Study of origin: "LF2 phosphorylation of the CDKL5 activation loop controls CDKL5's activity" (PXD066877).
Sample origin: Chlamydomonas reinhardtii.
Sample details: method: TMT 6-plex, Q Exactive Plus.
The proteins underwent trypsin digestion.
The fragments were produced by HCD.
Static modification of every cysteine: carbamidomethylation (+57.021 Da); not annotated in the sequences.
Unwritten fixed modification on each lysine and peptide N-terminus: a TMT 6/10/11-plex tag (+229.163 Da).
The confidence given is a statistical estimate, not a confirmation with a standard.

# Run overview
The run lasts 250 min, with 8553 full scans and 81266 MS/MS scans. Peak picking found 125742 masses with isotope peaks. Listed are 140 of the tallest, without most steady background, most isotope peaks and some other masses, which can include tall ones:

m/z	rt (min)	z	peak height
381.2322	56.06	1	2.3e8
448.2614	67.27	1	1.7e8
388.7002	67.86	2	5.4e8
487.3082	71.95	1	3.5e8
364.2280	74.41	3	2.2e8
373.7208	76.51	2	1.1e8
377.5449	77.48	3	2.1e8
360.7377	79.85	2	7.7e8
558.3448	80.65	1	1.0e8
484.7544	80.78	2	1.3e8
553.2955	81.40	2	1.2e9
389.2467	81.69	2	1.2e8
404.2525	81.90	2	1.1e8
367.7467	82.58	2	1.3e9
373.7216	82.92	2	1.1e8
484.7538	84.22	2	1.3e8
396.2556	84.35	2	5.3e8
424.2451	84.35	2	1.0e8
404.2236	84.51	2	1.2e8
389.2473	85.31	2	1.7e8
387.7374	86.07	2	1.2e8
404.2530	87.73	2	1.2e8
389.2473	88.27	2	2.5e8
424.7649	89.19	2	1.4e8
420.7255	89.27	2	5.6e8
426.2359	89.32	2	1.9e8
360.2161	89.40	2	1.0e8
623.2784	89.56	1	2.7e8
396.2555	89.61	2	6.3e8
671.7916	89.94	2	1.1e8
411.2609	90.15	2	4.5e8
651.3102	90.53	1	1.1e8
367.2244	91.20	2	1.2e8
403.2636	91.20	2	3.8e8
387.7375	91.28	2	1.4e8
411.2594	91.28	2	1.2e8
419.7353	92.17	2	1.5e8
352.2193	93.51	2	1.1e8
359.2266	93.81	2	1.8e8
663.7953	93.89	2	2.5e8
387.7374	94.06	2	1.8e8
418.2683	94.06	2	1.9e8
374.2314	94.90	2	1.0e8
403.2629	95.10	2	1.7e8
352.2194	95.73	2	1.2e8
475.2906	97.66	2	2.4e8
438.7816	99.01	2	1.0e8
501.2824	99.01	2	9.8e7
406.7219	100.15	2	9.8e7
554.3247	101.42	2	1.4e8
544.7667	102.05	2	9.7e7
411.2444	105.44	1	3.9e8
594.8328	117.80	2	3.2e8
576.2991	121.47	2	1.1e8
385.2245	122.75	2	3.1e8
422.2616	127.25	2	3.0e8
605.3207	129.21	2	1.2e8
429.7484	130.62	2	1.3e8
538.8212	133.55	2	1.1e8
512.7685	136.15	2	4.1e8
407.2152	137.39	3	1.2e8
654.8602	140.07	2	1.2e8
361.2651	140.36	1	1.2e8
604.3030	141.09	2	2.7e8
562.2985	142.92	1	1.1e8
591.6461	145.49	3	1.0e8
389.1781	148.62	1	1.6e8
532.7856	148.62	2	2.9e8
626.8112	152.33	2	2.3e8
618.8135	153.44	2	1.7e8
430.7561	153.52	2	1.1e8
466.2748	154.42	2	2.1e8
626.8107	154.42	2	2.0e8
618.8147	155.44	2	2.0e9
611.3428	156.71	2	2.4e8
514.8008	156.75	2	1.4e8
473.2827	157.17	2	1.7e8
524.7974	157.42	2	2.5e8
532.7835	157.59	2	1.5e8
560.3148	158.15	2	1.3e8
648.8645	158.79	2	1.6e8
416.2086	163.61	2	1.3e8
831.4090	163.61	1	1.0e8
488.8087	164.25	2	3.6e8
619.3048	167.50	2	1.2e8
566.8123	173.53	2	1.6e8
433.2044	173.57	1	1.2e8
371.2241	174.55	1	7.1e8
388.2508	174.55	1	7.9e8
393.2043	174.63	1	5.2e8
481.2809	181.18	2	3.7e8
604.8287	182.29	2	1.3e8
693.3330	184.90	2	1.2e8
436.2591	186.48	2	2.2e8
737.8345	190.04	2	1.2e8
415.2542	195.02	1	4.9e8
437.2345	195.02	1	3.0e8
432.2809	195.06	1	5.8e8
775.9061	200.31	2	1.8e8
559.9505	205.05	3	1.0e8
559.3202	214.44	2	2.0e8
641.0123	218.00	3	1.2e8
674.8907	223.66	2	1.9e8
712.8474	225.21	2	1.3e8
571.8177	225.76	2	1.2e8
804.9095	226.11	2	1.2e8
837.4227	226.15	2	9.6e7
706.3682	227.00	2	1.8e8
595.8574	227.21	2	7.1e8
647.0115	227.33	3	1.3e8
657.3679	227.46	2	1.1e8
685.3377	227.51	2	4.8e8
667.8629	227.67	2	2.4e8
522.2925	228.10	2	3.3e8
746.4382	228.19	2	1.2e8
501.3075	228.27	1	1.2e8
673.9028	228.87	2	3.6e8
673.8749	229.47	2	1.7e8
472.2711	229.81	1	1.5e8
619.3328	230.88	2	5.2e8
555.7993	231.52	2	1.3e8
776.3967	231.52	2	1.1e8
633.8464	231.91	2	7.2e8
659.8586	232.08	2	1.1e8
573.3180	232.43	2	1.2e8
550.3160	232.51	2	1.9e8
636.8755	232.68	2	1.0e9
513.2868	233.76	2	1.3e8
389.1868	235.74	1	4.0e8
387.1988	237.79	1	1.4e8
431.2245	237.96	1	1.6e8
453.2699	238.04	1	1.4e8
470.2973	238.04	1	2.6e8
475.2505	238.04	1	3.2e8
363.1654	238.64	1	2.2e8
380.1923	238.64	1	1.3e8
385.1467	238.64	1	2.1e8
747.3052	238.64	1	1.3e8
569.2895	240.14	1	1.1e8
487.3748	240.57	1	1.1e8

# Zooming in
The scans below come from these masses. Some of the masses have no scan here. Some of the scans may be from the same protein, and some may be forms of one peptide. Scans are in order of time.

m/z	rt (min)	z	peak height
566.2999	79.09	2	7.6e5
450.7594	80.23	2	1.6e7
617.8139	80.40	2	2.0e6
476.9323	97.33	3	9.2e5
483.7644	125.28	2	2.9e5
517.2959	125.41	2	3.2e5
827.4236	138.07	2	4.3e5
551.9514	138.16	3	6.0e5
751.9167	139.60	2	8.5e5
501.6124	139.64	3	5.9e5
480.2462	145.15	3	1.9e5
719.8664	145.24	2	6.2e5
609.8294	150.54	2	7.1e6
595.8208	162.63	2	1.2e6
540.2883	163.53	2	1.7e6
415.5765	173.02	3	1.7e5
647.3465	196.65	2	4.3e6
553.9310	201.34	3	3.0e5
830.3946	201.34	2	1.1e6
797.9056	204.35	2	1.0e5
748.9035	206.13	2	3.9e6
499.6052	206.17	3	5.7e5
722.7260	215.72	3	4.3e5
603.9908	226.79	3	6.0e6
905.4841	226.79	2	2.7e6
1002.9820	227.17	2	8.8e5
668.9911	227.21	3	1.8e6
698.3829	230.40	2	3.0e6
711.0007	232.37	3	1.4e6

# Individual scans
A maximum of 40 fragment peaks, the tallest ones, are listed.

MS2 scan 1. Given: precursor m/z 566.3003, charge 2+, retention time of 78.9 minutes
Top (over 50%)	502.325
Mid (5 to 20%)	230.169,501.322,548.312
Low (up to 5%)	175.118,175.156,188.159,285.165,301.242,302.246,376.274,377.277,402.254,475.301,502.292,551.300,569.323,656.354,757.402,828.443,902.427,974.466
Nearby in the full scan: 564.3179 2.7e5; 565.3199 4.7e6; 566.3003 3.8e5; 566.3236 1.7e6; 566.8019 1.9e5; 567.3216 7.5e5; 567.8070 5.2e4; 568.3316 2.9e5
Candidate: GGPQSTAER
Est. probability: 0.90
From: Uncharacterized protein (CHLRE_07g313900v5, A0A2K3DII5)
Fragment matches: 175.118 y1 | 230.169 cleaved tag | 569.323 b4 | 656.354 b5 | 757.402 b6 | 828.443 b7

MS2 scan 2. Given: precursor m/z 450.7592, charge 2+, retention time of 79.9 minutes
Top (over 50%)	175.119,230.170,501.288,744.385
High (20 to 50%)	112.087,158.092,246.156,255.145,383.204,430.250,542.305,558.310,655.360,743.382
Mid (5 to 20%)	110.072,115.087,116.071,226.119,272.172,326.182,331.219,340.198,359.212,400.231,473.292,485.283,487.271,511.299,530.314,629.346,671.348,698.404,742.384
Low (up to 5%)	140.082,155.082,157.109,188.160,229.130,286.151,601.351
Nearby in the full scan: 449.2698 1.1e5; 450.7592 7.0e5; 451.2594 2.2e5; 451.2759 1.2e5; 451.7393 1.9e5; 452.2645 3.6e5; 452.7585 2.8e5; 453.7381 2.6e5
Candidate: EAAGAPR
Est. probability: 0.70
Other contenders: EAAPGAR, probability 0.05
More than one peptide fits the precursor and some of the fragments.
From: FAS1 domain-containing protein (CHLRE_01g001300v5, A0A2K3E4T5), if the peptide is right
Fragment matches, taking the likeliest candidate: 112.087 immonium R-NH3 | 157.109 y1-H2O | 158.092 y1-NH3 | 175.119 y1 | 226.119 GAP internal | 230.170 cleaved tag | 255.145 y2-NH3 | 272.172 y2 | 326.182 y3-NH3 | 331.219 a1 | 359.212 b1 | 383.204 y4-NH3 | 400.231 y4 | 430.250 b2 | 473.292 a3 | 501.288 b3 | 530.314 a4 | 542.305 y6 | 558.310 b4 | 601.351 a5 | 629.346 b5

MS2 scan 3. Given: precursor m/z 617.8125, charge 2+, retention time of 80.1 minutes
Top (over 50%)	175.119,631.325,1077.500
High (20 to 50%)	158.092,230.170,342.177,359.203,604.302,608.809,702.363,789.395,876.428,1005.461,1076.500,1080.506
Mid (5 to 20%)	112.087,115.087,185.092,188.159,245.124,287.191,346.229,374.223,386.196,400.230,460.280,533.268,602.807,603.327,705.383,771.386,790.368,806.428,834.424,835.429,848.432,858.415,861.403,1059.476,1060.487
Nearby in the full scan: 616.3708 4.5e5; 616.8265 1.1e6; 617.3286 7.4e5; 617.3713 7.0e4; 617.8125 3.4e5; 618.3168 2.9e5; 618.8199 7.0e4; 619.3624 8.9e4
Candidate: GSAGEASSPSR
Est. probability: 0.99
From: Kinesin motor domain-containing protein (CHLRE_10g424300v5, A0A2K3D9E0)
Fragment matches: 112.087 immonium R-NH3 | 158.092 y1-NH3 | 175.119 y1 | 185.092 SP internal | 230.170 cleaved tag | 245.124 y2-NH3 | 287.191 b1 | 342.177 y3-NH3 | 346.229 a2 | 359.203 y3 | 374.223 b2 | 533.268 y5 | 603.327 a5 | 604.302 y6 | 608.809 prec-H2O^2 | 631.325 b5 | 702.363 b6 | 771.386 b7-H2O | 789.395 b7 | 790.368 y8 | 848.432 a8 | 858.415 b8-H2O | 861.403 y9 | 876.428 b8

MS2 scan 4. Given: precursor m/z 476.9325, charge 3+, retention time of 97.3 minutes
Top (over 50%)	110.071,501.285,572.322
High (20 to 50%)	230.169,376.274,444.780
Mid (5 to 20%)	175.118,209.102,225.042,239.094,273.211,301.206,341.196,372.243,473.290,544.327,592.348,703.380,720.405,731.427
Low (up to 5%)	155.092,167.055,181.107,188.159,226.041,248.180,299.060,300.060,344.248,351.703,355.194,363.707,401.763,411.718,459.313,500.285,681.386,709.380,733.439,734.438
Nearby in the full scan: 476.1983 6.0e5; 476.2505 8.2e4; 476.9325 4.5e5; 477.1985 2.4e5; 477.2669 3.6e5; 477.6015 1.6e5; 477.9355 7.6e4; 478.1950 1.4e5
Candidate: AAEAHQDTK
Est. probability: 0.99
From: Enkurin domain-containing protein (CHLRE_08g359850v5, A0A2K3DGE8)
Fragment matches: 110.071 immonium H | 181.107 AH-CO internal | 209.102 AH internal | 230.169 cleaved tag | 273.211 a1 | 301.206 b1 | 344.248 a2 | 351.703 y4-H2O^2 | 355.194 b5^2 | 372.243 b2 | 376.274 y1 | 459.313 y2-H2O | 473.290 a3 | 501.285 b3 | 544.327 a4 | 572.322 b4 | 592.348 y3 | 681.386 a5 | 703.380 y4-NH3 | 709.380 b5 | 720.405 y4

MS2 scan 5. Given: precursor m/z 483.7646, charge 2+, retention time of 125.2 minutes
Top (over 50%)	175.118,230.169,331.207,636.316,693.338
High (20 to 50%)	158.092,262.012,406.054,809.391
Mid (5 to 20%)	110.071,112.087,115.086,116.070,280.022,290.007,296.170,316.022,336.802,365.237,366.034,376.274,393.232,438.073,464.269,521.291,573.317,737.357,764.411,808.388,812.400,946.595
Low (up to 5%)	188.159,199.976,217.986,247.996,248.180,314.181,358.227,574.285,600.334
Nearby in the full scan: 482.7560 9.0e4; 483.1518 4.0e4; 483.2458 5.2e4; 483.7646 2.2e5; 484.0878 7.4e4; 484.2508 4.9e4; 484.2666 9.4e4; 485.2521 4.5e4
Candidate: YAGDGVR
Est. probability: 0.98
From: C2 domain-containing protein (CHLRE_03g170200v5, A0A2K3DX09)
Fragment matches: 112.087 immonium R-NH3 | 158.092 y1-NH3 | 175.118 y1 | 230.169 cleaved tag | 314.181 y3-NH3 | 331.207 y3 | 365.237 a1 | 393.232 b1 | 464.269 b2 | 521.291 b3 | 636.316 b4 | 693.338 b5

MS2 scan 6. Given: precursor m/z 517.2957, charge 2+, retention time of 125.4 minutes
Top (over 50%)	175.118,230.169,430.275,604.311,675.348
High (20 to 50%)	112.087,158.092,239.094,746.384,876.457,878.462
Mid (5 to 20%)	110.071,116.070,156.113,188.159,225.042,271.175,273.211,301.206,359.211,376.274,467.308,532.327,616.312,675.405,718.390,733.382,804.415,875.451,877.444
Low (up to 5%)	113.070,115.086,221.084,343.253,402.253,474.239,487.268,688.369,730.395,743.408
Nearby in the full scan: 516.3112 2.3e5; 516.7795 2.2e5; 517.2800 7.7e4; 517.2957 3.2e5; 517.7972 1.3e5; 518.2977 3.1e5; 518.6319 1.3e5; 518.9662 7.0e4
Candidate: ATSDAALR
Est. probability: 0.99
From: Cyclic nucleotide-binding domain-containing protein (CHLRE_12g553900v5, A0A2K3D5Y0)
Fragment matches: 112.087 immonium R-NH3 | 158.092 y1-NH3 | 175.118 y1 | 230.169 cleaved tag | 271.175 y2-NH3 | 273.211 a1 | 301.206 b1 | 402.253 b2 | 430.275 y4 | 604.311 b4 | 675.348 b5 | 718.390 a6 | 733.382 y7 | 746.384 b6

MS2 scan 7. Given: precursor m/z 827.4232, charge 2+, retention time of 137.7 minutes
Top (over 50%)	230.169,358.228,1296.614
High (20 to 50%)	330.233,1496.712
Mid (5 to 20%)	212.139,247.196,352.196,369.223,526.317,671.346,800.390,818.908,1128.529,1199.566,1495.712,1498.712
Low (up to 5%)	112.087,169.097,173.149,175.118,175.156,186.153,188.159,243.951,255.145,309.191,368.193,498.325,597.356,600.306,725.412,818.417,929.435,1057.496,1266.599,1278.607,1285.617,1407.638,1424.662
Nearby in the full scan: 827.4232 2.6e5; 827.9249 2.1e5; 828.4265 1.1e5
Candidate: QPAAGAEEAGSSPPR
Est. probability: 0.99
From: Flagellar associated protein (CHLRE_12g497450v5, A0A2K3D3H6)
Fragment matches: 112.087 immonium R-NH3 | 169.097 PA internal | 175.118 y1 | 230.169 cleaved tag | 255.145 y2-NH3 | 330.233 a1 | 352.196 y3-NH3 | 358.228 b1 | 368.193 PAAGA internal | 369.223 y3 | 498.325 a3 | 526.317 b3 | 597.356 b4 | 600.306 y6 | 671.346 y7 | 725.412 b6 | 800.390 y8 | 818.417 prec-H2O^2 | 818.908 prec-NH3^2 | 929.435 y9 | 1057.496 y11 | 1128.529 y12 | 1199.566 y13 | 1278.607 y14-H2O | 1285.617 b12 | 1296.614 y14

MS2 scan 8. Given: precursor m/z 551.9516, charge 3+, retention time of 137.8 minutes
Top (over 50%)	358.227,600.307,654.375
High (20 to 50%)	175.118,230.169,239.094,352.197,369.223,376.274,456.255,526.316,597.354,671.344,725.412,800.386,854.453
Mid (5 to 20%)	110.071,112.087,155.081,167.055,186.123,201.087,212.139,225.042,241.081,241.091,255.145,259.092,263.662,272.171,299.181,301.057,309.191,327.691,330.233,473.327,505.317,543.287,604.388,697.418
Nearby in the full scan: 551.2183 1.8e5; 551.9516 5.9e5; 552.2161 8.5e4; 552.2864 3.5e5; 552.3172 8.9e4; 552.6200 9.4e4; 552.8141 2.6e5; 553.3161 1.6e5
Same neutral mass as scan 7, at another charge and at about the same time. Shared peaks include that scan's b3, b4, b6, y1, y3, y6, y7 and y8.
Candidate: QPAAGAEEAGSSPPR
Est. probability: 0.99
From: Flagellar associated protein (CHLRE_12g497450v5, A0A2K3D3H6)
Fragment matches: 112.087 immonium R-NH3 | 175.118 y1 | 201.087 AE internal | 230.169 cleaved tag | 241.081 EE-H2O internal | 255.145 y2-NH3 | 259.092 EE internal | 272.171 y2 | 330.233 a1 | 352.197 y3-NH3 | 358.227 b1 | 369.223 y3 | 456.255 y4 | 526.316 b3 | 543.287 y5 | 597.354 b4 | 600.307 y6 | 654.375 b5 | 671.344 y7 | 697.418 a6 | 725.412 b6 | 800.386 y8 | 854.453 b7

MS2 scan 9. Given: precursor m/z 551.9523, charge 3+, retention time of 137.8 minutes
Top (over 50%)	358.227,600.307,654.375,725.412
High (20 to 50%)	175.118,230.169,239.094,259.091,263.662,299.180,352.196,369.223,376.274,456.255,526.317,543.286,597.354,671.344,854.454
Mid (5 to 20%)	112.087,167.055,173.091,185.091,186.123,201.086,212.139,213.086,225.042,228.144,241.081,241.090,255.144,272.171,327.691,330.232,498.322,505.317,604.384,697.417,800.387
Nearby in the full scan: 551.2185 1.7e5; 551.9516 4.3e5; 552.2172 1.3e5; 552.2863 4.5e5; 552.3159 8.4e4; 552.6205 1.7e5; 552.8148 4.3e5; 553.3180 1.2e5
Same precursor as scan 8 and at about the same time. Shared peaks include scan 8's y1, y2, y3, y4, y5, y6, y7 and y8.
Candidate: QPAAGAEEAGSSPPR
Est. probability: 0.99
From: Flagellar associated protein (CHLRE_12g497450v5, A0A2K3D3H6)
Fragment matches: 112.087 immonium R-NH3 | 173.091 AE-CO internal | 175.118 y1 | 185.091 SP internal | 201.086 AE internal | 230.169 cleaved tag | 241.081 EE-H2O internal | 255.144 y2-NH3 | 259.091 EE internal | 272.171 y2 | 330.232 a1 | 352.196 y3-NH3 | 358.227 b1 | 369.223 y3 | 456.255 y4 | 498.322 a3 | 526.317 b3 | 543.286 y5 | 597.354 b4 | 600.307 y6 | 654.375 b5 | 671.344 y7 | 697.417 a6 | 725.412 b6 | 800.387 y8 | 854.454 b7

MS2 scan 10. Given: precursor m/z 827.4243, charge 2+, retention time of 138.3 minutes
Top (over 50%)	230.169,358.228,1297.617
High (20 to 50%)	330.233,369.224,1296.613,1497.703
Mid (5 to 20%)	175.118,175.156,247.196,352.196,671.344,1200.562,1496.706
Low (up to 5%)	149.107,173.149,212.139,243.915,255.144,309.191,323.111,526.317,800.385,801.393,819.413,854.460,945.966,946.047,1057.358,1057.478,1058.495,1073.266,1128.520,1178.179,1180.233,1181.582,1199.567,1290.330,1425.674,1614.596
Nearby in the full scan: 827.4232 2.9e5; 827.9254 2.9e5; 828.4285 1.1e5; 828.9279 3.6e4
Same neutral mass as scan 9, at another charge and at about the same time. The peaks in common include scan 9's b1, b3, b7, y1, y3, y7 and y8.
Candidate: QPAAGAEEAGSSPPR
Est. probability: 0.99
From: Flagellar associated protein (CHLRE_12g497450v5, A0A2K3D3H6)
Fragment matches: 175.118 y1 | 230.169 cleaved tag | 255.144 y2-NH3 | 330.233 a1 | 352.196 y3-NH3 | 358.228 b1 | 369.224 y3 | 526.317 b3 | 671.344 y7 | 800.385 y8 | 854.460 b7 | 1057.478 y11 | 1128.520 y12 | 1199.567 y13 | 1296.613 y14

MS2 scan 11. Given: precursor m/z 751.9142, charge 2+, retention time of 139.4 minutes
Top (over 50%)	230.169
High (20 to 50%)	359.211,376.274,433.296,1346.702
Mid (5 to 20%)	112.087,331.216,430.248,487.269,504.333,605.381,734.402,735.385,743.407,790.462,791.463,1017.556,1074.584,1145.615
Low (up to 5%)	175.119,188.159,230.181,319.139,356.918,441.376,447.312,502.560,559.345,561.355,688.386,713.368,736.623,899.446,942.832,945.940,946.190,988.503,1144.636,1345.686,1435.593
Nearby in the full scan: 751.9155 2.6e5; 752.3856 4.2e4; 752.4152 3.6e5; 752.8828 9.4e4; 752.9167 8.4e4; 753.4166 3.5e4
Candidate: EAGPEGQTGAK
Est. probability: 0.98
From: Kinesin motor domain-containing protein (CHLRE_10g424300v5, A0A2K3D9E0)
Fragment matches: 230.169 cleaved tag | 331.216 a1 | 359.211 b1 | 376.274 y1 | 430.248 b2 | 447.312 y2 | 487.269 b3 | 504.333 y3 | 605.381 y4 | 713.368 b5 | 743.407 prec-NH3^2 | 790.462 y6

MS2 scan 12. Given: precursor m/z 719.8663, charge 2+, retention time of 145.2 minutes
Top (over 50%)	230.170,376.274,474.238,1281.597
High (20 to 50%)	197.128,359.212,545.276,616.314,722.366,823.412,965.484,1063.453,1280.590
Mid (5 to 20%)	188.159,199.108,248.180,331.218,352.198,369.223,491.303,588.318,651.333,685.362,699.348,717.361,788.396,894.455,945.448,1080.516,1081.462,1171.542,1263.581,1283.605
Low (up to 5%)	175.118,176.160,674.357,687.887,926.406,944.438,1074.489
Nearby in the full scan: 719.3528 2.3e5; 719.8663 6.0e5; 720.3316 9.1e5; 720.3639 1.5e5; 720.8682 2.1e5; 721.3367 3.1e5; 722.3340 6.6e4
Candidate: EDAATACDK
Est. probability: 0.99
From: Putative nucleic acid binding protein (Nab1, Q8GV23)
Fragment matches: 230.170 cleaved tag | 331.218 a1 | 359.212 b1 | 376.274 y1 | 474.238 b2 | 491.303 y2 | 545.276 b3 | 588.318 a4 | 616.314 b4 | 651.333 y3 | 699.348 b5-H2O | 717.361 b5 | 722.366 y4 | 788.396 b6 | 823.412 y5 | 894.455 y6 | 965.484 y7 | 1063.453 b8 | 1080.516 y8

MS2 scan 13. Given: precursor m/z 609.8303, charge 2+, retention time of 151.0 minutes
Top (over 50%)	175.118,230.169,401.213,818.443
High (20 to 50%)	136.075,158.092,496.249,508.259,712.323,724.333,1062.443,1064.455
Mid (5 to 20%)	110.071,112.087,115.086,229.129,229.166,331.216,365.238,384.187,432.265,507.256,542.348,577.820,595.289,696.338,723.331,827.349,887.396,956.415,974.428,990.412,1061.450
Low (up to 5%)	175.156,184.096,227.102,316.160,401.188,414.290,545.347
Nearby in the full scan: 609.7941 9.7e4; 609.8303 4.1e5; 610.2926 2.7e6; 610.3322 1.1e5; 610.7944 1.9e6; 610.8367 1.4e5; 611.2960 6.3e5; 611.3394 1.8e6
Candidate: TTLGTDPER
Est. probability: 0.95
From: FAS1 domain-containing protein (CHLRE_09g393450v5, A0A2K3DDB9)
Fragment matches: 112.087 immonium R-NH3 | 158.092 y1-NH3 | 175.118 y1 | 230.169 cleaved tag | 331.216 b1 | 384.187 y3-NH3 | 401.213 y3 | 432.265 b2 | 545.347 b3 | 818.443 b6
Probable second peptide in the scan: YDSEYSAR (2+, m/z 610.29): 496.249 y4 | 508.259 b2 | 595.289 b3 | 712.323 y6 | 724.333 b4 | 827.349 y7 | 887.396 b5 | 974.428 b6

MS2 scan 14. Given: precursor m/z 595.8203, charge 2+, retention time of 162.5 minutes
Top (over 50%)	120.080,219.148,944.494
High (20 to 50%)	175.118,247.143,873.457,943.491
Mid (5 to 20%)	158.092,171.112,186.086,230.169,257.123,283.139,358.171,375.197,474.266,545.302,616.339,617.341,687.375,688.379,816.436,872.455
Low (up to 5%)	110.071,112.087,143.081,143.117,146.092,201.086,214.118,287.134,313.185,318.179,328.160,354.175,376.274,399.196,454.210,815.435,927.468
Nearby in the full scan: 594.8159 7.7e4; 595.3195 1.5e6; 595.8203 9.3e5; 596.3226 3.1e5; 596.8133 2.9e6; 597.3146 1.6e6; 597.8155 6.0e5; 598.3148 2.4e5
Candidate: QTASAQAER
Est. probability: 0.70
From: Uncharacterized protein (CHLRE_10g428050v5, A0A2K3D9M9), if the peptide is right
Fragment matches: 112.087 immonium R-NH3 | 158.092 y1-NH3 | 175.118 y1 | 230.169 cleaved tag | 287.134 y2-NH3 | 358.171 y3-NH3 | 375.197 y3 | 617.341 b4 | 688.379 b5 | 816.436 b6

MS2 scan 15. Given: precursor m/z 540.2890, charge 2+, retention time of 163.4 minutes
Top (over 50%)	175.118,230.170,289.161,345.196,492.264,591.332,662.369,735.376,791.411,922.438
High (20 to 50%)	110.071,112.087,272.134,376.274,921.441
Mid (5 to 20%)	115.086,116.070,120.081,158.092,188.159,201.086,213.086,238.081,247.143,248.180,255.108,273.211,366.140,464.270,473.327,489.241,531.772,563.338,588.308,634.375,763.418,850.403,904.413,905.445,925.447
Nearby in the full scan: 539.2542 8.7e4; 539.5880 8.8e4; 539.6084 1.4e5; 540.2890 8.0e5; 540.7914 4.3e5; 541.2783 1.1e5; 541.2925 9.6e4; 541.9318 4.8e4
Candidate: DFVAENR
Est. probability: 0.99
From: Enkurin domain-containing protein (CHLRE_08g359850v5, A0A2K3DGE8)
Fragment matches: 112.087 immonium R-NH3 | 120.081 immonium F | 158.092 y1-NH3 | 175.118 y1 | 201.086 AE internal | 230.170 cleaved tag | 247.143 FV internal | 272.134 y2-NH3 | 289.161 y2 | 345.196 b1 | 464.270 a2 | 489.241 y4 | 492.264 b2 | 531.772 prec-NH3^2 | 563.338 a3 | 588.308 y5 | 591.332 b3 | 634.375 a4 | 662.369 b4 | 735.376 y6 | 763.418 a5 | 791.411 b5 | 905.445 b6

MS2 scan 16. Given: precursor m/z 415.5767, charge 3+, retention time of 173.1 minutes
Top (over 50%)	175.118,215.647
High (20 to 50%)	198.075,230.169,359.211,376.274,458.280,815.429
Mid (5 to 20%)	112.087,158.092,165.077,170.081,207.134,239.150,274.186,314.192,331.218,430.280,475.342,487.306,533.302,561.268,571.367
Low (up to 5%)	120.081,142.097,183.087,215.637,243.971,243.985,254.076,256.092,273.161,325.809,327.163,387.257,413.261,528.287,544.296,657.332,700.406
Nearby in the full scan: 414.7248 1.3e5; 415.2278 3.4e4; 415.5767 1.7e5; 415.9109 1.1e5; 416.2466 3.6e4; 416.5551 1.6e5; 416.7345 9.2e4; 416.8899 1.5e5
Candidate: EVLEDVRR
Est. probability: 0.99
From: Uncharacterized protein (CHLRE_12g525150v5, A0A2K3D4C3)
Fragment matches: 112.087 immonium R-NH3 | 158.092 y1-NH3 | 175.118 y1 | 207.134 y3-NH3^2 | 215.647 y3^2 | 230.169 cleaved tag | 273.161 y4^2 | 314.192 y2-NH3 | 331.218 y2 | 359.211 b1 | 413.261 y3-NH3 | 458.280 b2 | 528.287 y4-NH3 | 571.367 b3 | 657.332 y5-NH3 | 700.406 b4 | 815.429 b5

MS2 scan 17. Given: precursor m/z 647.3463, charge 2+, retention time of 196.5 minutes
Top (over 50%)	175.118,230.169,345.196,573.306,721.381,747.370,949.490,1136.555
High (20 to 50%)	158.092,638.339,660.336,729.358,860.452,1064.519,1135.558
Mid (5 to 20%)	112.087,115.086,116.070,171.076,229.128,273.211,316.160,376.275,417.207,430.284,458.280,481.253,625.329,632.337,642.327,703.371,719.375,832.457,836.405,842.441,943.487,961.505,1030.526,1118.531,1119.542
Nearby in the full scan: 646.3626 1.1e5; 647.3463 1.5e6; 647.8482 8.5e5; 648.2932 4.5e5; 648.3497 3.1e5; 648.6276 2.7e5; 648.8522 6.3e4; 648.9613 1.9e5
Candidate: DLDSSITSAR
Est. probability: 0.99
From: Uncharacterized protein (CHLRE_06g298500v5, A0A2K3DQR9)
Fragment matches: 112.087 immonium R-NH3 | 158.092 y1-NH3 | 175.118 y1 | 229.128 y2-NH3 | 230.169 cleaved tag | 316.160 y3-NH3 | 345.196 b1 | 417.207 y4-NH3 | 430.284 a2 | 458.280 b2 | 573.306 b3 | 638.339 prec-H2O^2 | 642.327 b4-H2O | 660.336 b4 | 703.371 y7-H2O | 719.375 a5 | 721.381 y7 | 729.358 b5-H2O | 747.370 b5 | 832.457 a6 | 836.405 y8 | 842.441 b6-H2O | 860.452 b6 | 943.487 b7-H2O | 949.490 y9 | 961.505 b7 | 1030.526 b8-H2O

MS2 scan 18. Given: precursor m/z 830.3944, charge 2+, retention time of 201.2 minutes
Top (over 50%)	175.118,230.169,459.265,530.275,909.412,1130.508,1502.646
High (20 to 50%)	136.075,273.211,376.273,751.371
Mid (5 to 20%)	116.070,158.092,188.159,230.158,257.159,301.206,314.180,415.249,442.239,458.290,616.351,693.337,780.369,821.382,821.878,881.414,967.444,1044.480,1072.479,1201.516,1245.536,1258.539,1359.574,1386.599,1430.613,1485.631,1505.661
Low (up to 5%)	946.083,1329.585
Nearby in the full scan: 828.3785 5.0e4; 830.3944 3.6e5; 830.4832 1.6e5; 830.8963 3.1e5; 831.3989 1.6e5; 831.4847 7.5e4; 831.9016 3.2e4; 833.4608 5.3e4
Candidate: ANDYSEYEGAGVR
Est. probability: 0.99
From: Uncharacterized protein (CHLRE_07g313900v5, A0A2K3DII5)
Fragment matches: 136.075 immonium Y | 158.092 y1-NH3 | 175.118 y1 | 230.169 cleaved tag | 257.159 y2-NH3 | 273.211 a1 | 301.206 b1 | 314.180 y3-NH3 | 415.249 b2 | 442.239 y5-NH3 | 459.265 y5 | 530.275 b3 | 693.337 b4 | 751.371 y7 | 780.369 b5 | 821.382 prec-H2O^2 | 821.878 prec-NH3^2 | 881.414 a6 | 909.412 b6 | 967.444 y9 | 1044.480 a7 | 1072.479 b7 | 1130.508 y10 | 1201.516 b8 | 1245.536 y11 | 1258.539 b9 | 1329.585 b10 | 1359.574 y12 | 1386.599 b11

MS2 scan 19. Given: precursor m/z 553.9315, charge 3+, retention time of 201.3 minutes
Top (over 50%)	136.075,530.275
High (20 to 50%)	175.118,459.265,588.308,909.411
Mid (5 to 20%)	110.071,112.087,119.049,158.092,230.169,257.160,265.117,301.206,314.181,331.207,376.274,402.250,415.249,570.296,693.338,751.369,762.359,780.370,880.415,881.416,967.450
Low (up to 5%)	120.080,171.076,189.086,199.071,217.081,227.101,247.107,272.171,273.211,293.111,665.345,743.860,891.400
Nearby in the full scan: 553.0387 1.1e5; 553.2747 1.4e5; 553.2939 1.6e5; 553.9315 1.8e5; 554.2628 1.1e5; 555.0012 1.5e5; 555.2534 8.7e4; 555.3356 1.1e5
Same neutral mass as scan 18, at another charge and at about the same time. The peaks in common include scan 18's b3, b4, b5, b6, y1, y5, y7 and y9.
Candidate: ANDYSEYEGAGVR
Est. probability: 0.99
From: Uncharacterized protein (CHLRE_07g313900v5, A0A2K3DII5)
Fragment matches: 112.087 immonium R-NH3 | 136.075 immonium Y | 158.092 y1-NH3 | 175.118 y1 | 189.086 SE-CO internal | 199.071 SE-H2O internal | 217.081 SE internal | 230.169 cleaved tag | 257.160 y2-NH3 | 265.117 EY-CO internal | 273.211 a1 | 293.111 EY internal | 301.206 b1 | 314.181 y3-NH3 | 331.207 y3 | 415.249 b2 | 459.265 y5 | 530.275 b3 | 570.296 y6-H2O | 588.308 y6 | 665.345 a4 | 693.338 b4 | 751.369 y7 | 762.359 b5-H2O | 780.370 b5 | 880.415 y8 | 881.416 a6 | 891.400 b6-H2O | 909.411 b6 | 967.450 y9

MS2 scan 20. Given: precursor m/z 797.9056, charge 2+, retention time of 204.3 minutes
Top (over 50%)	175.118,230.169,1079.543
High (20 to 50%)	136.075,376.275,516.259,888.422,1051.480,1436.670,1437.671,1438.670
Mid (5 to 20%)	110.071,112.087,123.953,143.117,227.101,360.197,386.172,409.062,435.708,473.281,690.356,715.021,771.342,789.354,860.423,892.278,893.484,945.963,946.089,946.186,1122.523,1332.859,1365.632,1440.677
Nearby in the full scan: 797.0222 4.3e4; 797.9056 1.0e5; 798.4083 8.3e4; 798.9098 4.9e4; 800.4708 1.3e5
Candidate: GGGDGESVYALGQR
Est. probability: 0.98
From: Enkurin domain-containing protein (CHLRE_08g359850v5, A0A2K3DGE8)
Fragment matches: 112.087 immonium R-NH3 | 136.075 immonium Y | 175.118 y1 | 230.169 cleaved tag | 360.197 y3 | 473.281 y4 | 516.259 b4 | 690.356 y6-NH3 | 771.342 b7-H2O | 789.354 b7 | 860.423 a8 | 888.422 b8 | 893.484 y8 | 1051.480 b9 | 1079.543 y10 | 1122.523 b10

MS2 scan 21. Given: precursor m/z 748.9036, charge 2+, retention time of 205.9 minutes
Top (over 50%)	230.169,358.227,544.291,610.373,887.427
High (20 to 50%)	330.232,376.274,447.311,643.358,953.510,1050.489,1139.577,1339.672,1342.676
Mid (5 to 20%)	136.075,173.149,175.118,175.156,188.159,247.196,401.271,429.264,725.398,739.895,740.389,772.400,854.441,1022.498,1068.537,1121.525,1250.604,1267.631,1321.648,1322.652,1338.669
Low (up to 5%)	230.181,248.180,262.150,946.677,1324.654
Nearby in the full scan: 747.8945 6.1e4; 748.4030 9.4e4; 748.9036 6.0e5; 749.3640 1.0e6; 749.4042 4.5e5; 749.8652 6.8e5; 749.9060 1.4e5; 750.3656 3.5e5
Candidate: QADVEDYAK
Est. probability: 0.99
From: Uncharacterized protein (CHLRE_06g298500v5, A0A2K3DQR9)
Fragment matches: 136.075 immonium Y | 230.169 cleaved tag | 330.232 a1 | 358.227 b1 | 376.274 y1 | 401.271 a2 | 429.264 b2 | 447.311 y2 | 544.291 b3 | 610.373 y3 | 643.358 b4 | 725.398 y4 | 739.895 prec-H2O^2 | 740.389 prec-NH3^2 | 772.400 b5 | 854.441 y5 | 887.427 b6 | 953.510 y6 | 1022.498 a7 | 1050.489 b7 | 1068.537 y7 | 1121.525 b8 | 1139.577 y8

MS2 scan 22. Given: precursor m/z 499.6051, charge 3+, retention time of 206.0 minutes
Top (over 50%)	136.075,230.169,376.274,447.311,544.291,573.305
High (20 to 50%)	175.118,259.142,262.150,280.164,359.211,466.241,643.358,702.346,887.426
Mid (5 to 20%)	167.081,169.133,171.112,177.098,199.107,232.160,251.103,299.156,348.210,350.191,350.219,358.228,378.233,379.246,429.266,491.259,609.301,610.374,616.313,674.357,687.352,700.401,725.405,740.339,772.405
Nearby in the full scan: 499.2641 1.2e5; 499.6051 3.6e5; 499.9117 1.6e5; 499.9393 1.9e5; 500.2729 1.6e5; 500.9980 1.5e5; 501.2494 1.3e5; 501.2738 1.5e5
The same neutral mass as scan 21, in a different charge state and at about the same time. Recurring here: that scan's b3, b4, b5, b6, y1, y2, y3 and y4.
Candidate: QADVEDYAK
Est. probability: 0.99
From: Uncharacterized protein (CHLRE_06g298500v5, A0A2K3DQR9)
Fragment matches: 136.075 immonium Y | 230.169 cleaved tag | 358.228 b1 | 376.274 y1 | 429.266 b2 | 447.311 y2 | 544.291 b3 | 610.374 y3 | 643.358 b4 | 725.405 y4 | 772.405 b5 | 887.426 b6

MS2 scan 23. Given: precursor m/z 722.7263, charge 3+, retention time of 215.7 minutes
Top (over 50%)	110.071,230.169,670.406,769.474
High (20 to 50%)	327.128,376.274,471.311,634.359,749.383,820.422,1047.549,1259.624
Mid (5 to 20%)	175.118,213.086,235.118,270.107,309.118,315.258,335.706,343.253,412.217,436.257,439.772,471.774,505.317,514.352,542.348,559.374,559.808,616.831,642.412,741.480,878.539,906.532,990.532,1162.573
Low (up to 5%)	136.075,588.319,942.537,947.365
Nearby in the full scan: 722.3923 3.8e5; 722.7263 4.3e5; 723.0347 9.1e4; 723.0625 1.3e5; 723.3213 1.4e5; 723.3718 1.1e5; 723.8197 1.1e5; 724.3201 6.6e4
Candidate: IQAQVHPDGGIADEEK picked at isotope +1
Est. probability: 0.99
From: Uncharacterized protein (CHLRE_06g298500v5, A0A2K3DQR9)
Fragment matches: 110.071 immonium H | 213.086 PD internal | 230.169 cleaved tag | 235.118 HP internal | 270.107 PDG internal | 315.258 a1 | 327.128 PDGG internal | 343.253 b1 | 376.274 y1 | 471.311 b2 | 505.317 y2 | 514.352 a3 | 542.348 b3 | 559.808 b8^2 | 588.319 b9^2 | 616.831 b10^2 | 634.359 y3 | 642.412 a4 | 670.406 b4 | 741.480 a5 | 749.383 y4 | 769.474 b5 | 820.422 y5 | 878.539 a6 | 906.532 b6 | 990.532 y7 | 1047.549 y8 | 1162.573 y9 | 1259.624 y10

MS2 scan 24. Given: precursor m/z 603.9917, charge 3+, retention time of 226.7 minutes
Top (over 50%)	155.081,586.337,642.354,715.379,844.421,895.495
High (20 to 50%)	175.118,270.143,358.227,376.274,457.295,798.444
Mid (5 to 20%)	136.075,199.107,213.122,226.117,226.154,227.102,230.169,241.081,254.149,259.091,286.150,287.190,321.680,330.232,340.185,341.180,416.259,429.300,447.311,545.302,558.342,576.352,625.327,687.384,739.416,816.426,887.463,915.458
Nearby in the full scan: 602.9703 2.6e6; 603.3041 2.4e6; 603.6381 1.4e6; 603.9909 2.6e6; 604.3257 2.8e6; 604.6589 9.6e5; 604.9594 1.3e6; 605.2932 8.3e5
Candidate: GAVEEEAPGVPELQR
Est. probability: 0.99
From: Flagellar associated protein (CHLRE_12g497450v5, A0A2K3D3H6)
Fragment matches: 155.081 PG internal | 175.118 y1 | 199.107 PE-CO internal | 226.117 APG internal | 227.102 PE internal | 230.169 cleaved tag | 241.081 EE-H2O internal | 254.149 PGV internal | 259.091 EE internal | 286.150 y2-NH3 | 287.190 b1 | 321.680 y5^2 | 330.232 a2 | 340.185 PEL internal | 358.227 b2 | 416.259 y3 | 429.300 a3 | 457.295 b3 | 545.302 y4 | 558.342 a4 | 586.337 b4 | 625.327 y5-NH3 | 642.354 y5 | 687.384 a5 | 715.379 b5 | 798.444 y7 | 816.426 a6 | 844.421 b6 | 887.463 a7 | 895.495 y8 | 915.458 b7

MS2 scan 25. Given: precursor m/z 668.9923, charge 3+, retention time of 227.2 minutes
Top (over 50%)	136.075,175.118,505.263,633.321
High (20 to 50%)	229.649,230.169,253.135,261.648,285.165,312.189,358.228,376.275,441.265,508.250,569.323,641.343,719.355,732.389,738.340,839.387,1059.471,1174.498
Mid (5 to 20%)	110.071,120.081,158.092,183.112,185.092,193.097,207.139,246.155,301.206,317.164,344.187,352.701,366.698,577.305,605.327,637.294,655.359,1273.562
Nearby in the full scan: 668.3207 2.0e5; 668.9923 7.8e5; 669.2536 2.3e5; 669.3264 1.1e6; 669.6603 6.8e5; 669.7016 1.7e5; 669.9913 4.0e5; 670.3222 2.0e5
Candidate: AGM(ox)QVVDGYTTEGFER
Est. probability: 0.99
From: Flagellar associated protein (CHLRE_12g497450v5, A0A2K3D3H6)
Fragment matches: 120.081 immonium F | 136.075 immonium Y | 158.092 y1-NH3 | 175.118 y1 | 230.169 cleaved tag | 301.206 b1 | 358.228 b2 | 441.265 b3-CH4SO | 505.263 b3 | 508.250 y4 | 569.323 b4-CH4SO | 605.327 a4 | 633.321 b4 | 637.294 y5 | 732.389 b5 | 738.340 y6 | 839.387 y7 | 1059.471 y9 | 1174.498 y10 | 1273.562 y11

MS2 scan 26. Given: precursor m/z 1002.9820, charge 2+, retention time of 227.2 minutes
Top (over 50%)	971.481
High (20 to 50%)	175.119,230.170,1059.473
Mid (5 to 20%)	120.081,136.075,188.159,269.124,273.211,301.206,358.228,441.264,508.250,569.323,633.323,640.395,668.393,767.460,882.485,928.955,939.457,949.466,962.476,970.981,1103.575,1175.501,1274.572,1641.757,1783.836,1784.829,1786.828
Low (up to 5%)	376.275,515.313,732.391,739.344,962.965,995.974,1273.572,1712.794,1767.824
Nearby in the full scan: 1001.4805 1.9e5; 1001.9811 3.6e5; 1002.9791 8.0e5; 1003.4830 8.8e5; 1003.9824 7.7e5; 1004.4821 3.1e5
Same neutral mass as scan 25, in a different charge state and at about the same time. Recurring here: that scan's b1, b2, b4, b5, y1, y4, y9 and y11.
Candidate: AGM(ox)QVVDGYTTEGFER
Est. probability: 0.90
From: Flagellar associated protein (CHLRE_12g497450v5, A0A2K3D3H6)
Fragment matches: 120.081 immonium F | 136.075 immonium Y | 175.119 y1 | 230.170 cleaved tag | 273.211 a1 | 301.206 b1 | 358.228 b2 | 441.264 b3-CH4SO | 508.250 y4 | 569.323 b4-CH4SO | 633.323 b4 | 668.393 b5-CH4SO | 732.391 b5 | 767.460 b6-CH4SO | 882.485 b7-CH4SO | 970.981 prec-CH4SO^2 | 1059.473 y9 | 1273.572 y11

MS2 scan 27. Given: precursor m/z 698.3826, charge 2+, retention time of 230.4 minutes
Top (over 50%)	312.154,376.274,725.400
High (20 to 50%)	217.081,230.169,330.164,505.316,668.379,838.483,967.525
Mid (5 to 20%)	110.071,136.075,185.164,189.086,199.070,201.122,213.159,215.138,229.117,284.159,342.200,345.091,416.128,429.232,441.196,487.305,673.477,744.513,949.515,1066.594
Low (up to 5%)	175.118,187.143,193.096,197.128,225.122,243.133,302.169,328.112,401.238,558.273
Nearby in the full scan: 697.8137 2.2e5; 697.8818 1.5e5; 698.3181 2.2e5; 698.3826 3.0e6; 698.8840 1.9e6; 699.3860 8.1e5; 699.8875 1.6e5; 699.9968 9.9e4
Candidate: unassigned

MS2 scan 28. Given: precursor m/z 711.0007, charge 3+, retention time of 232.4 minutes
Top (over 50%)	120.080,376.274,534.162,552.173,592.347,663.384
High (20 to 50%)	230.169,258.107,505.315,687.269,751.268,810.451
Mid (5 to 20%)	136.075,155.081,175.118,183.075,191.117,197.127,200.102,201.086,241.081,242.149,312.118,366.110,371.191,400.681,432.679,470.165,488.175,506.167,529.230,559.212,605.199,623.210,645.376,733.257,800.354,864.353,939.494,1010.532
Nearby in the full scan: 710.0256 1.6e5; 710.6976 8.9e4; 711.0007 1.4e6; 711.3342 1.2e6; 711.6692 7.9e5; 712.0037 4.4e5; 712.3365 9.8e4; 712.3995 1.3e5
Candidate: unknown

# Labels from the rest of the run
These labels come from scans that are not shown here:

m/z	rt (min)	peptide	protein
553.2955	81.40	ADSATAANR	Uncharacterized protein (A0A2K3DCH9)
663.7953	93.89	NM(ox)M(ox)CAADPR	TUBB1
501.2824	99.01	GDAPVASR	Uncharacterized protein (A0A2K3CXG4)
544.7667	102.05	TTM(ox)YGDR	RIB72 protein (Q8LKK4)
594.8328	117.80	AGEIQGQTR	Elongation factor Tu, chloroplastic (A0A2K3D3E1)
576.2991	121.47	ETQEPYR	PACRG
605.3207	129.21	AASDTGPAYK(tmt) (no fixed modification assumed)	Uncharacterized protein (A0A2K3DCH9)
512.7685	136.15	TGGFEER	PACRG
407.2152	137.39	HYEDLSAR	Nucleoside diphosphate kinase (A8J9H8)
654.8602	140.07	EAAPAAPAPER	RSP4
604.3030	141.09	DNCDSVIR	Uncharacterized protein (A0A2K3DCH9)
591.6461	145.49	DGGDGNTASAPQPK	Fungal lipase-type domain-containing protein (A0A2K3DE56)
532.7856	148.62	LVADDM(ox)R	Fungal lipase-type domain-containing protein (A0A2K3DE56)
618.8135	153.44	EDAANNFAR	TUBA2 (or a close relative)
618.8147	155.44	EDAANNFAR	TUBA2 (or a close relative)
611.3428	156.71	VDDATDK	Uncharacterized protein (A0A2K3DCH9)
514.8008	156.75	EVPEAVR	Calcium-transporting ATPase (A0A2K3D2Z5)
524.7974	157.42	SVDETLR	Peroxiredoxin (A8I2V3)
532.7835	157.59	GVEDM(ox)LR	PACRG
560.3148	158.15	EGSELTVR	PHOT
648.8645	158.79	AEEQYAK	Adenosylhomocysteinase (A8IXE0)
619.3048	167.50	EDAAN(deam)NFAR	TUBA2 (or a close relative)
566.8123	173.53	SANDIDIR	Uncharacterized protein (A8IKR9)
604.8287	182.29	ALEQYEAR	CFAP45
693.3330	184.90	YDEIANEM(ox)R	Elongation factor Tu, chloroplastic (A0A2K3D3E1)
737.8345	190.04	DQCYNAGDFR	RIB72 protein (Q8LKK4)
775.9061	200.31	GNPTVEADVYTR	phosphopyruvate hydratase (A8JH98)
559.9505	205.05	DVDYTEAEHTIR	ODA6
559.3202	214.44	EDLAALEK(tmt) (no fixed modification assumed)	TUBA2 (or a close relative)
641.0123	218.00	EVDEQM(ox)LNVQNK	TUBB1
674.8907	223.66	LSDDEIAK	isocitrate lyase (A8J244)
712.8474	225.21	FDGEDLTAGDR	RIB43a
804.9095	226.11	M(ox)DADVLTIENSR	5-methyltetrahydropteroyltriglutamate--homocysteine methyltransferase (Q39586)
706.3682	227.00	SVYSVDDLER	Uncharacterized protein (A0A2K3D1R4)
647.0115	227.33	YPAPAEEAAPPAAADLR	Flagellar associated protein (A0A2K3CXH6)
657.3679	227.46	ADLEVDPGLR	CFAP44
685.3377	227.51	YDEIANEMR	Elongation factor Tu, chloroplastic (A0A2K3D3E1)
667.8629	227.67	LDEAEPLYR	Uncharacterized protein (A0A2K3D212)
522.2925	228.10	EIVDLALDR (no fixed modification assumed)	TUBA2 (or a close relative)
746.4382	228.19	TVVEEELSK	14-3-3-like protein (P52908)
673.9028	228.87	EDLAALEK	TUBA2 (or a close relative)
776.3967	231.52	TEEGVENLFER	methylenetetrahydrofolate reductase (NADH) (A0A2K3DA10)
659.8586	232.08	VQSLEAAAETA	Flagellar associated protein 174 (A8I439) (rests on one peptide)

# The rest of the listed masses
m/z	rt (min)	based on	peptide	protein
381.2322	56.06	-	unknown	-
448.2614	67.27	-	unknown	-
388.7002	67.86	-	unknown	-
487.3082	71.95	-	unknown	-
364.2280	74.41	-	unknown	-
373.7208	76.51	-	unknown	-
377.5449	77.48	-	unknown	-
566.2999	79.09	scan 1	GGPQSTAER	Uncharacterized protein (A0A2K3DII5)
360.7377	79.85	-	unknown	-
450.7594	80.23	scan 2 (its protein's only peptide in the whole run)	EAAGAPR (uncertain)	FAS1 domain-containing protein (A0A2K3E4T5), if the peptide is right (rests on one peptide)
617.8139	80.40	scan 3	GSAGEASSPSR	Kinesin motor domain-containing protein (A0A2K3D9E0)
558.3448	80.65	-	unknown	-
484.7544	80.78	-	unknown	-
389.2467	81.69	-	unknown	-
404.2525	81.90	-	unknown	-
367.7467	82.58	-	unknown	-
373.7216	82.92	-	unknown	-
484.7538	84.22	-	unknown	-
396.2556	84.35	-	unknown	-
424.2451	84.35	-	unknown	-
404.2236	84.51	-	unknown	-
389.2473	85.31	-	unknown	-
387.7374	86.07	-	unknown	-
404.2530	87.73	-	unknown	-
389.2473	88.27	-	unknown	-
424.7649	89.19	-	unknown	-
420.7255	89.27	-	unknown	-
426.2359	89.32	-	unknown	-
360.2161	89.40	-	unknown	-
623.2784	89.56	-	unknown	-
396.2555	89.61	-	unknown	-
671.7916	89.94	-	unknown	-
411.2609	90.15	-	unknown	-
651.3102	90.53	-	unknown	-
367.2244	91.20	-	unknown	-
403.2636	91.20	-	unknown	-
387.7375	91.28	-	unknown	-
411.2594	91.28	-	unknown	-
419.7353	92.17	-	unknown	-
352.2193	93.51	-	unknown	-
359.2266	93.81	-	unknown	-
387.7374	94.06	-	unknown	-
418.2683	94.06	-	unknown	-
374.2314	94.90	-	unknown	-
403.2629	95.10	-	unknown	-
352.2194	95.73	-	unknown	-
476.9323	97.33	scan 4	AAEAHQDTK	Enkurin domain-containing protein (A0A2K3DGE8)
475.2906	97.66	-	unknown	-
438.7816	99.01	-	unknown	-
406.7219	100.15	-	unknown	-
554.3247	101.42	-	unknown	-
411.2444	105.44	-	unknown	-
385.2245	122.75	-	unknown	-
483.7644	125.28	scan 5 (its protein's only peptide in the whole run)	YAGDGVR	C2 domain-containing protein (A0A2K3DX09) (rests on one peptide)
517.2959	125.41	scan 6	ATSDAALR	Cyclic nucleotide-binding domain-containing protein (A0A2K3D5Y0)
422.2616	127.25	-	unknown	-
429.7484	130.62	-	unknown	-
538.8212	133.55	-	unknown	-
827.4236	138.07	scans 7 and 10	QPAAGAEEAGSSPPR	Flagellar associated protein (A0A2K3D3H6)
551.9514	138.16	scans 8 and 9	QPAAGAEEAGSSPPR	Flagellar associated protein (A0A2K3D3H6)
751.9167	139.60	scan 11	EAGPEGQTGAK	Kinesin motor domain-containing protein (A0A2K3D9E0)
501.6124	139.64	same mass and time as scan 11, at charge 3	EAGPEGQTGAK	Kinesin motor domain-containing protein (A0A2K3D9E0)
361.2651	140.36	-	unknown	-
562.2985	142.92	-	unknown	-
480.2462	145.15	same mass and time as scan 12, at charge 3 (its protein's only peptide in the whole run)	EDAATACDK	Nab1 (rests on one peptide)
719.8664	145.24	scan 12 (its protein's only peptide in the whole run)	EDAATACDK	Nab1 (rests on one peptide)
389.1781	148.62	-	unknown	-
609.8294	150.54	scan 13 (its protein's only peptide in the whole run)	TTLGTDPER	FAS1 domain-containing protein (A0A2K3DDB9) (rests on one peptide)
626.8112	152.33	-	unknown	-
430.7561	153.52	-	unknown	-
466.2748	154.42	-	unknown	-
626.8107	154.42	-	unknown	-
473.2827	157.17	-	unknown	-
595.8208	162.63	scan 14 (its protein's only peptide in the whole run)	QTASAQAER (uncertain)	Uncharacterized protein (A0A2K3D9M9), if the peptide is right (rests on one peptide)
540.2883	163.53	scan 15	DFVAENR	Enkurin domain-containing protein (A0A2K3DGE8)
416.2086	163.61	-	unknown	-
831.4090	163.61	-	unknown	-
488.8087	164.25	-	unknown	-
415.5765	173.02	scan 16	EVLEDVRR	Uncharacterized protein (A0A2K3D4C3)
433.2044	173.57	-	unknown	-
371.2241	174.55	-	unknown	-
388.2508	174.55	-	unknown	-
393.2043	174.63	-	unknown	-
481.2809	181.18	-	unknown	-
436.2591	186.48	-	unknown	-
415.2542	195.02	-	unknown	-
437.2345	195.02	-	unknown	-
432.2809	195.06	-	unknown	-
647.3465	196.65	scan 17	DLDSSITSAR	Uncharacterized protein (A0A2K3DQR9)
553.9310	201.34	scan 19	ANDYSEYEGAGVR	Uncharacterized protein (A0A2K3DII5)
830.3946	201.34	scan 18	ANDYSEYEGAGVR	Uncharacterized protein (A0A2K3DII5)
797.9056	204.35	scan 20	GGGDGESVYALGQR	Enkurin domain-containing protein (A0A2K3DGE8)
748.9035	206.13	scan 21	QADVEDYAK	Uncharacterized protein (A0A2K3DQR9)
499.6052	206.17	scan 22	QADVEDYAK	Uncharacterized protein (A0A2K3DQR9)
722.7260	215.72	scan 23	IQAQVHPDGGIADEEK picked at isotope +1	Uncharacterized protein (A0A2K3DQR9)
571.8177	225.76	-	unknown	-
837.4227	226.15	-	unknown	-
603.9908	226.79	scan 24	GAVEEEAPGVPELQR	Flagellar associated protein (A0A2K3D3H6)
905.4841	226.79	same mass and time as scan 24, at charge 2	GAVEEEAPGVPELQR	Flagellar associated protein (A0A2K3D3H6)
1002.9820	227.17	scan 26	AGM(ox)QVVDGYTTEGFER	Flagellar associated protein (A0A2K3D3H6)
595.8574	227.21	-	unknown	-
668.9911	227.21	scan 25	AGM(ox)QVVDGYTTEGFER	Flagellar associated protein (A0A2K3D3H6)
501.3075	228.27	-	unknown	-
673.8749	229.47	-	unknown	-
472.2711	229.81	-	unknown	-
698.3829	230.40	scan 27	unknown	-
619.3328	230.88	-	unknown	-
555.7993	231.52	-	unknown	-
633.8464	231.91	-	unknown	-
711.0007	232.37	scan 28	unknown	-
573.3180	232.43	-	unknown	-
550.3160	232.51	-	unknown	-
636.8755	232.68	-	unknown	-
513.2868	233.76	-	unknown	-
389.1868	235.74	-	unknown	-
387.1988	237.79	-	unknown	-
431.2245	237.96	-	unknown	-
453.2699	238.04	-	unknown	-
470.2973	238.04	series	probably a PEG-type polymer or detergent, in a series 44.026 Da apart in neutral mass	-
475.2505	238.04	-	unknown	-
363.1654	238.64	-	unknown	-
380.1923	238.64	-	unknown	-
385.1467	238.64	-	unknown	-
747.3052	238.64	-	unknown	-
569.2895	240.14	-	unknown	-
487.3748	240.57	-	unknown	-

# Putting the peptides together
- Scans 1, 18 and 19: 2 peptides of Uncharacterized protein (CHLRE_07g313900v5, A0A2K3DII5). These scans cover residues 20-28 and 190-202 of its 1040 residues.
- Scans 3 and 11: 2 peptides of Kinesin motor domain-containing protein (CHLRE_10g424300v5, A0A2K3D9E0). These scans cover residues 305-315 and 565-575 of its 1127 residues.
- Scans 4, 15 and 20: 3 peptides of Enkurin domain-containing protein (CHLRE_08g359850v5, A0A2K3DGE8). These scans cover residues 20-33, 130-138 and 167-173 of its 302 residues.
- Scans 7, 8, 9, 10, 24, 25 and 26: 3 peptides of Flagellar associated protein (CHLRE_12g497450v5, A0A2K3D3H6). These scans cover residues 433-447, 485-499 and 536-551 of its 601 residues.
- Scans 17, 21, 22 and 23: 3 peptides of Uncharacterized protein (CHLRE_06g298500v5, A0A2K3DQR9). These scans cover residues 46-54, 223-232 and 900-915 of its 1019 residues.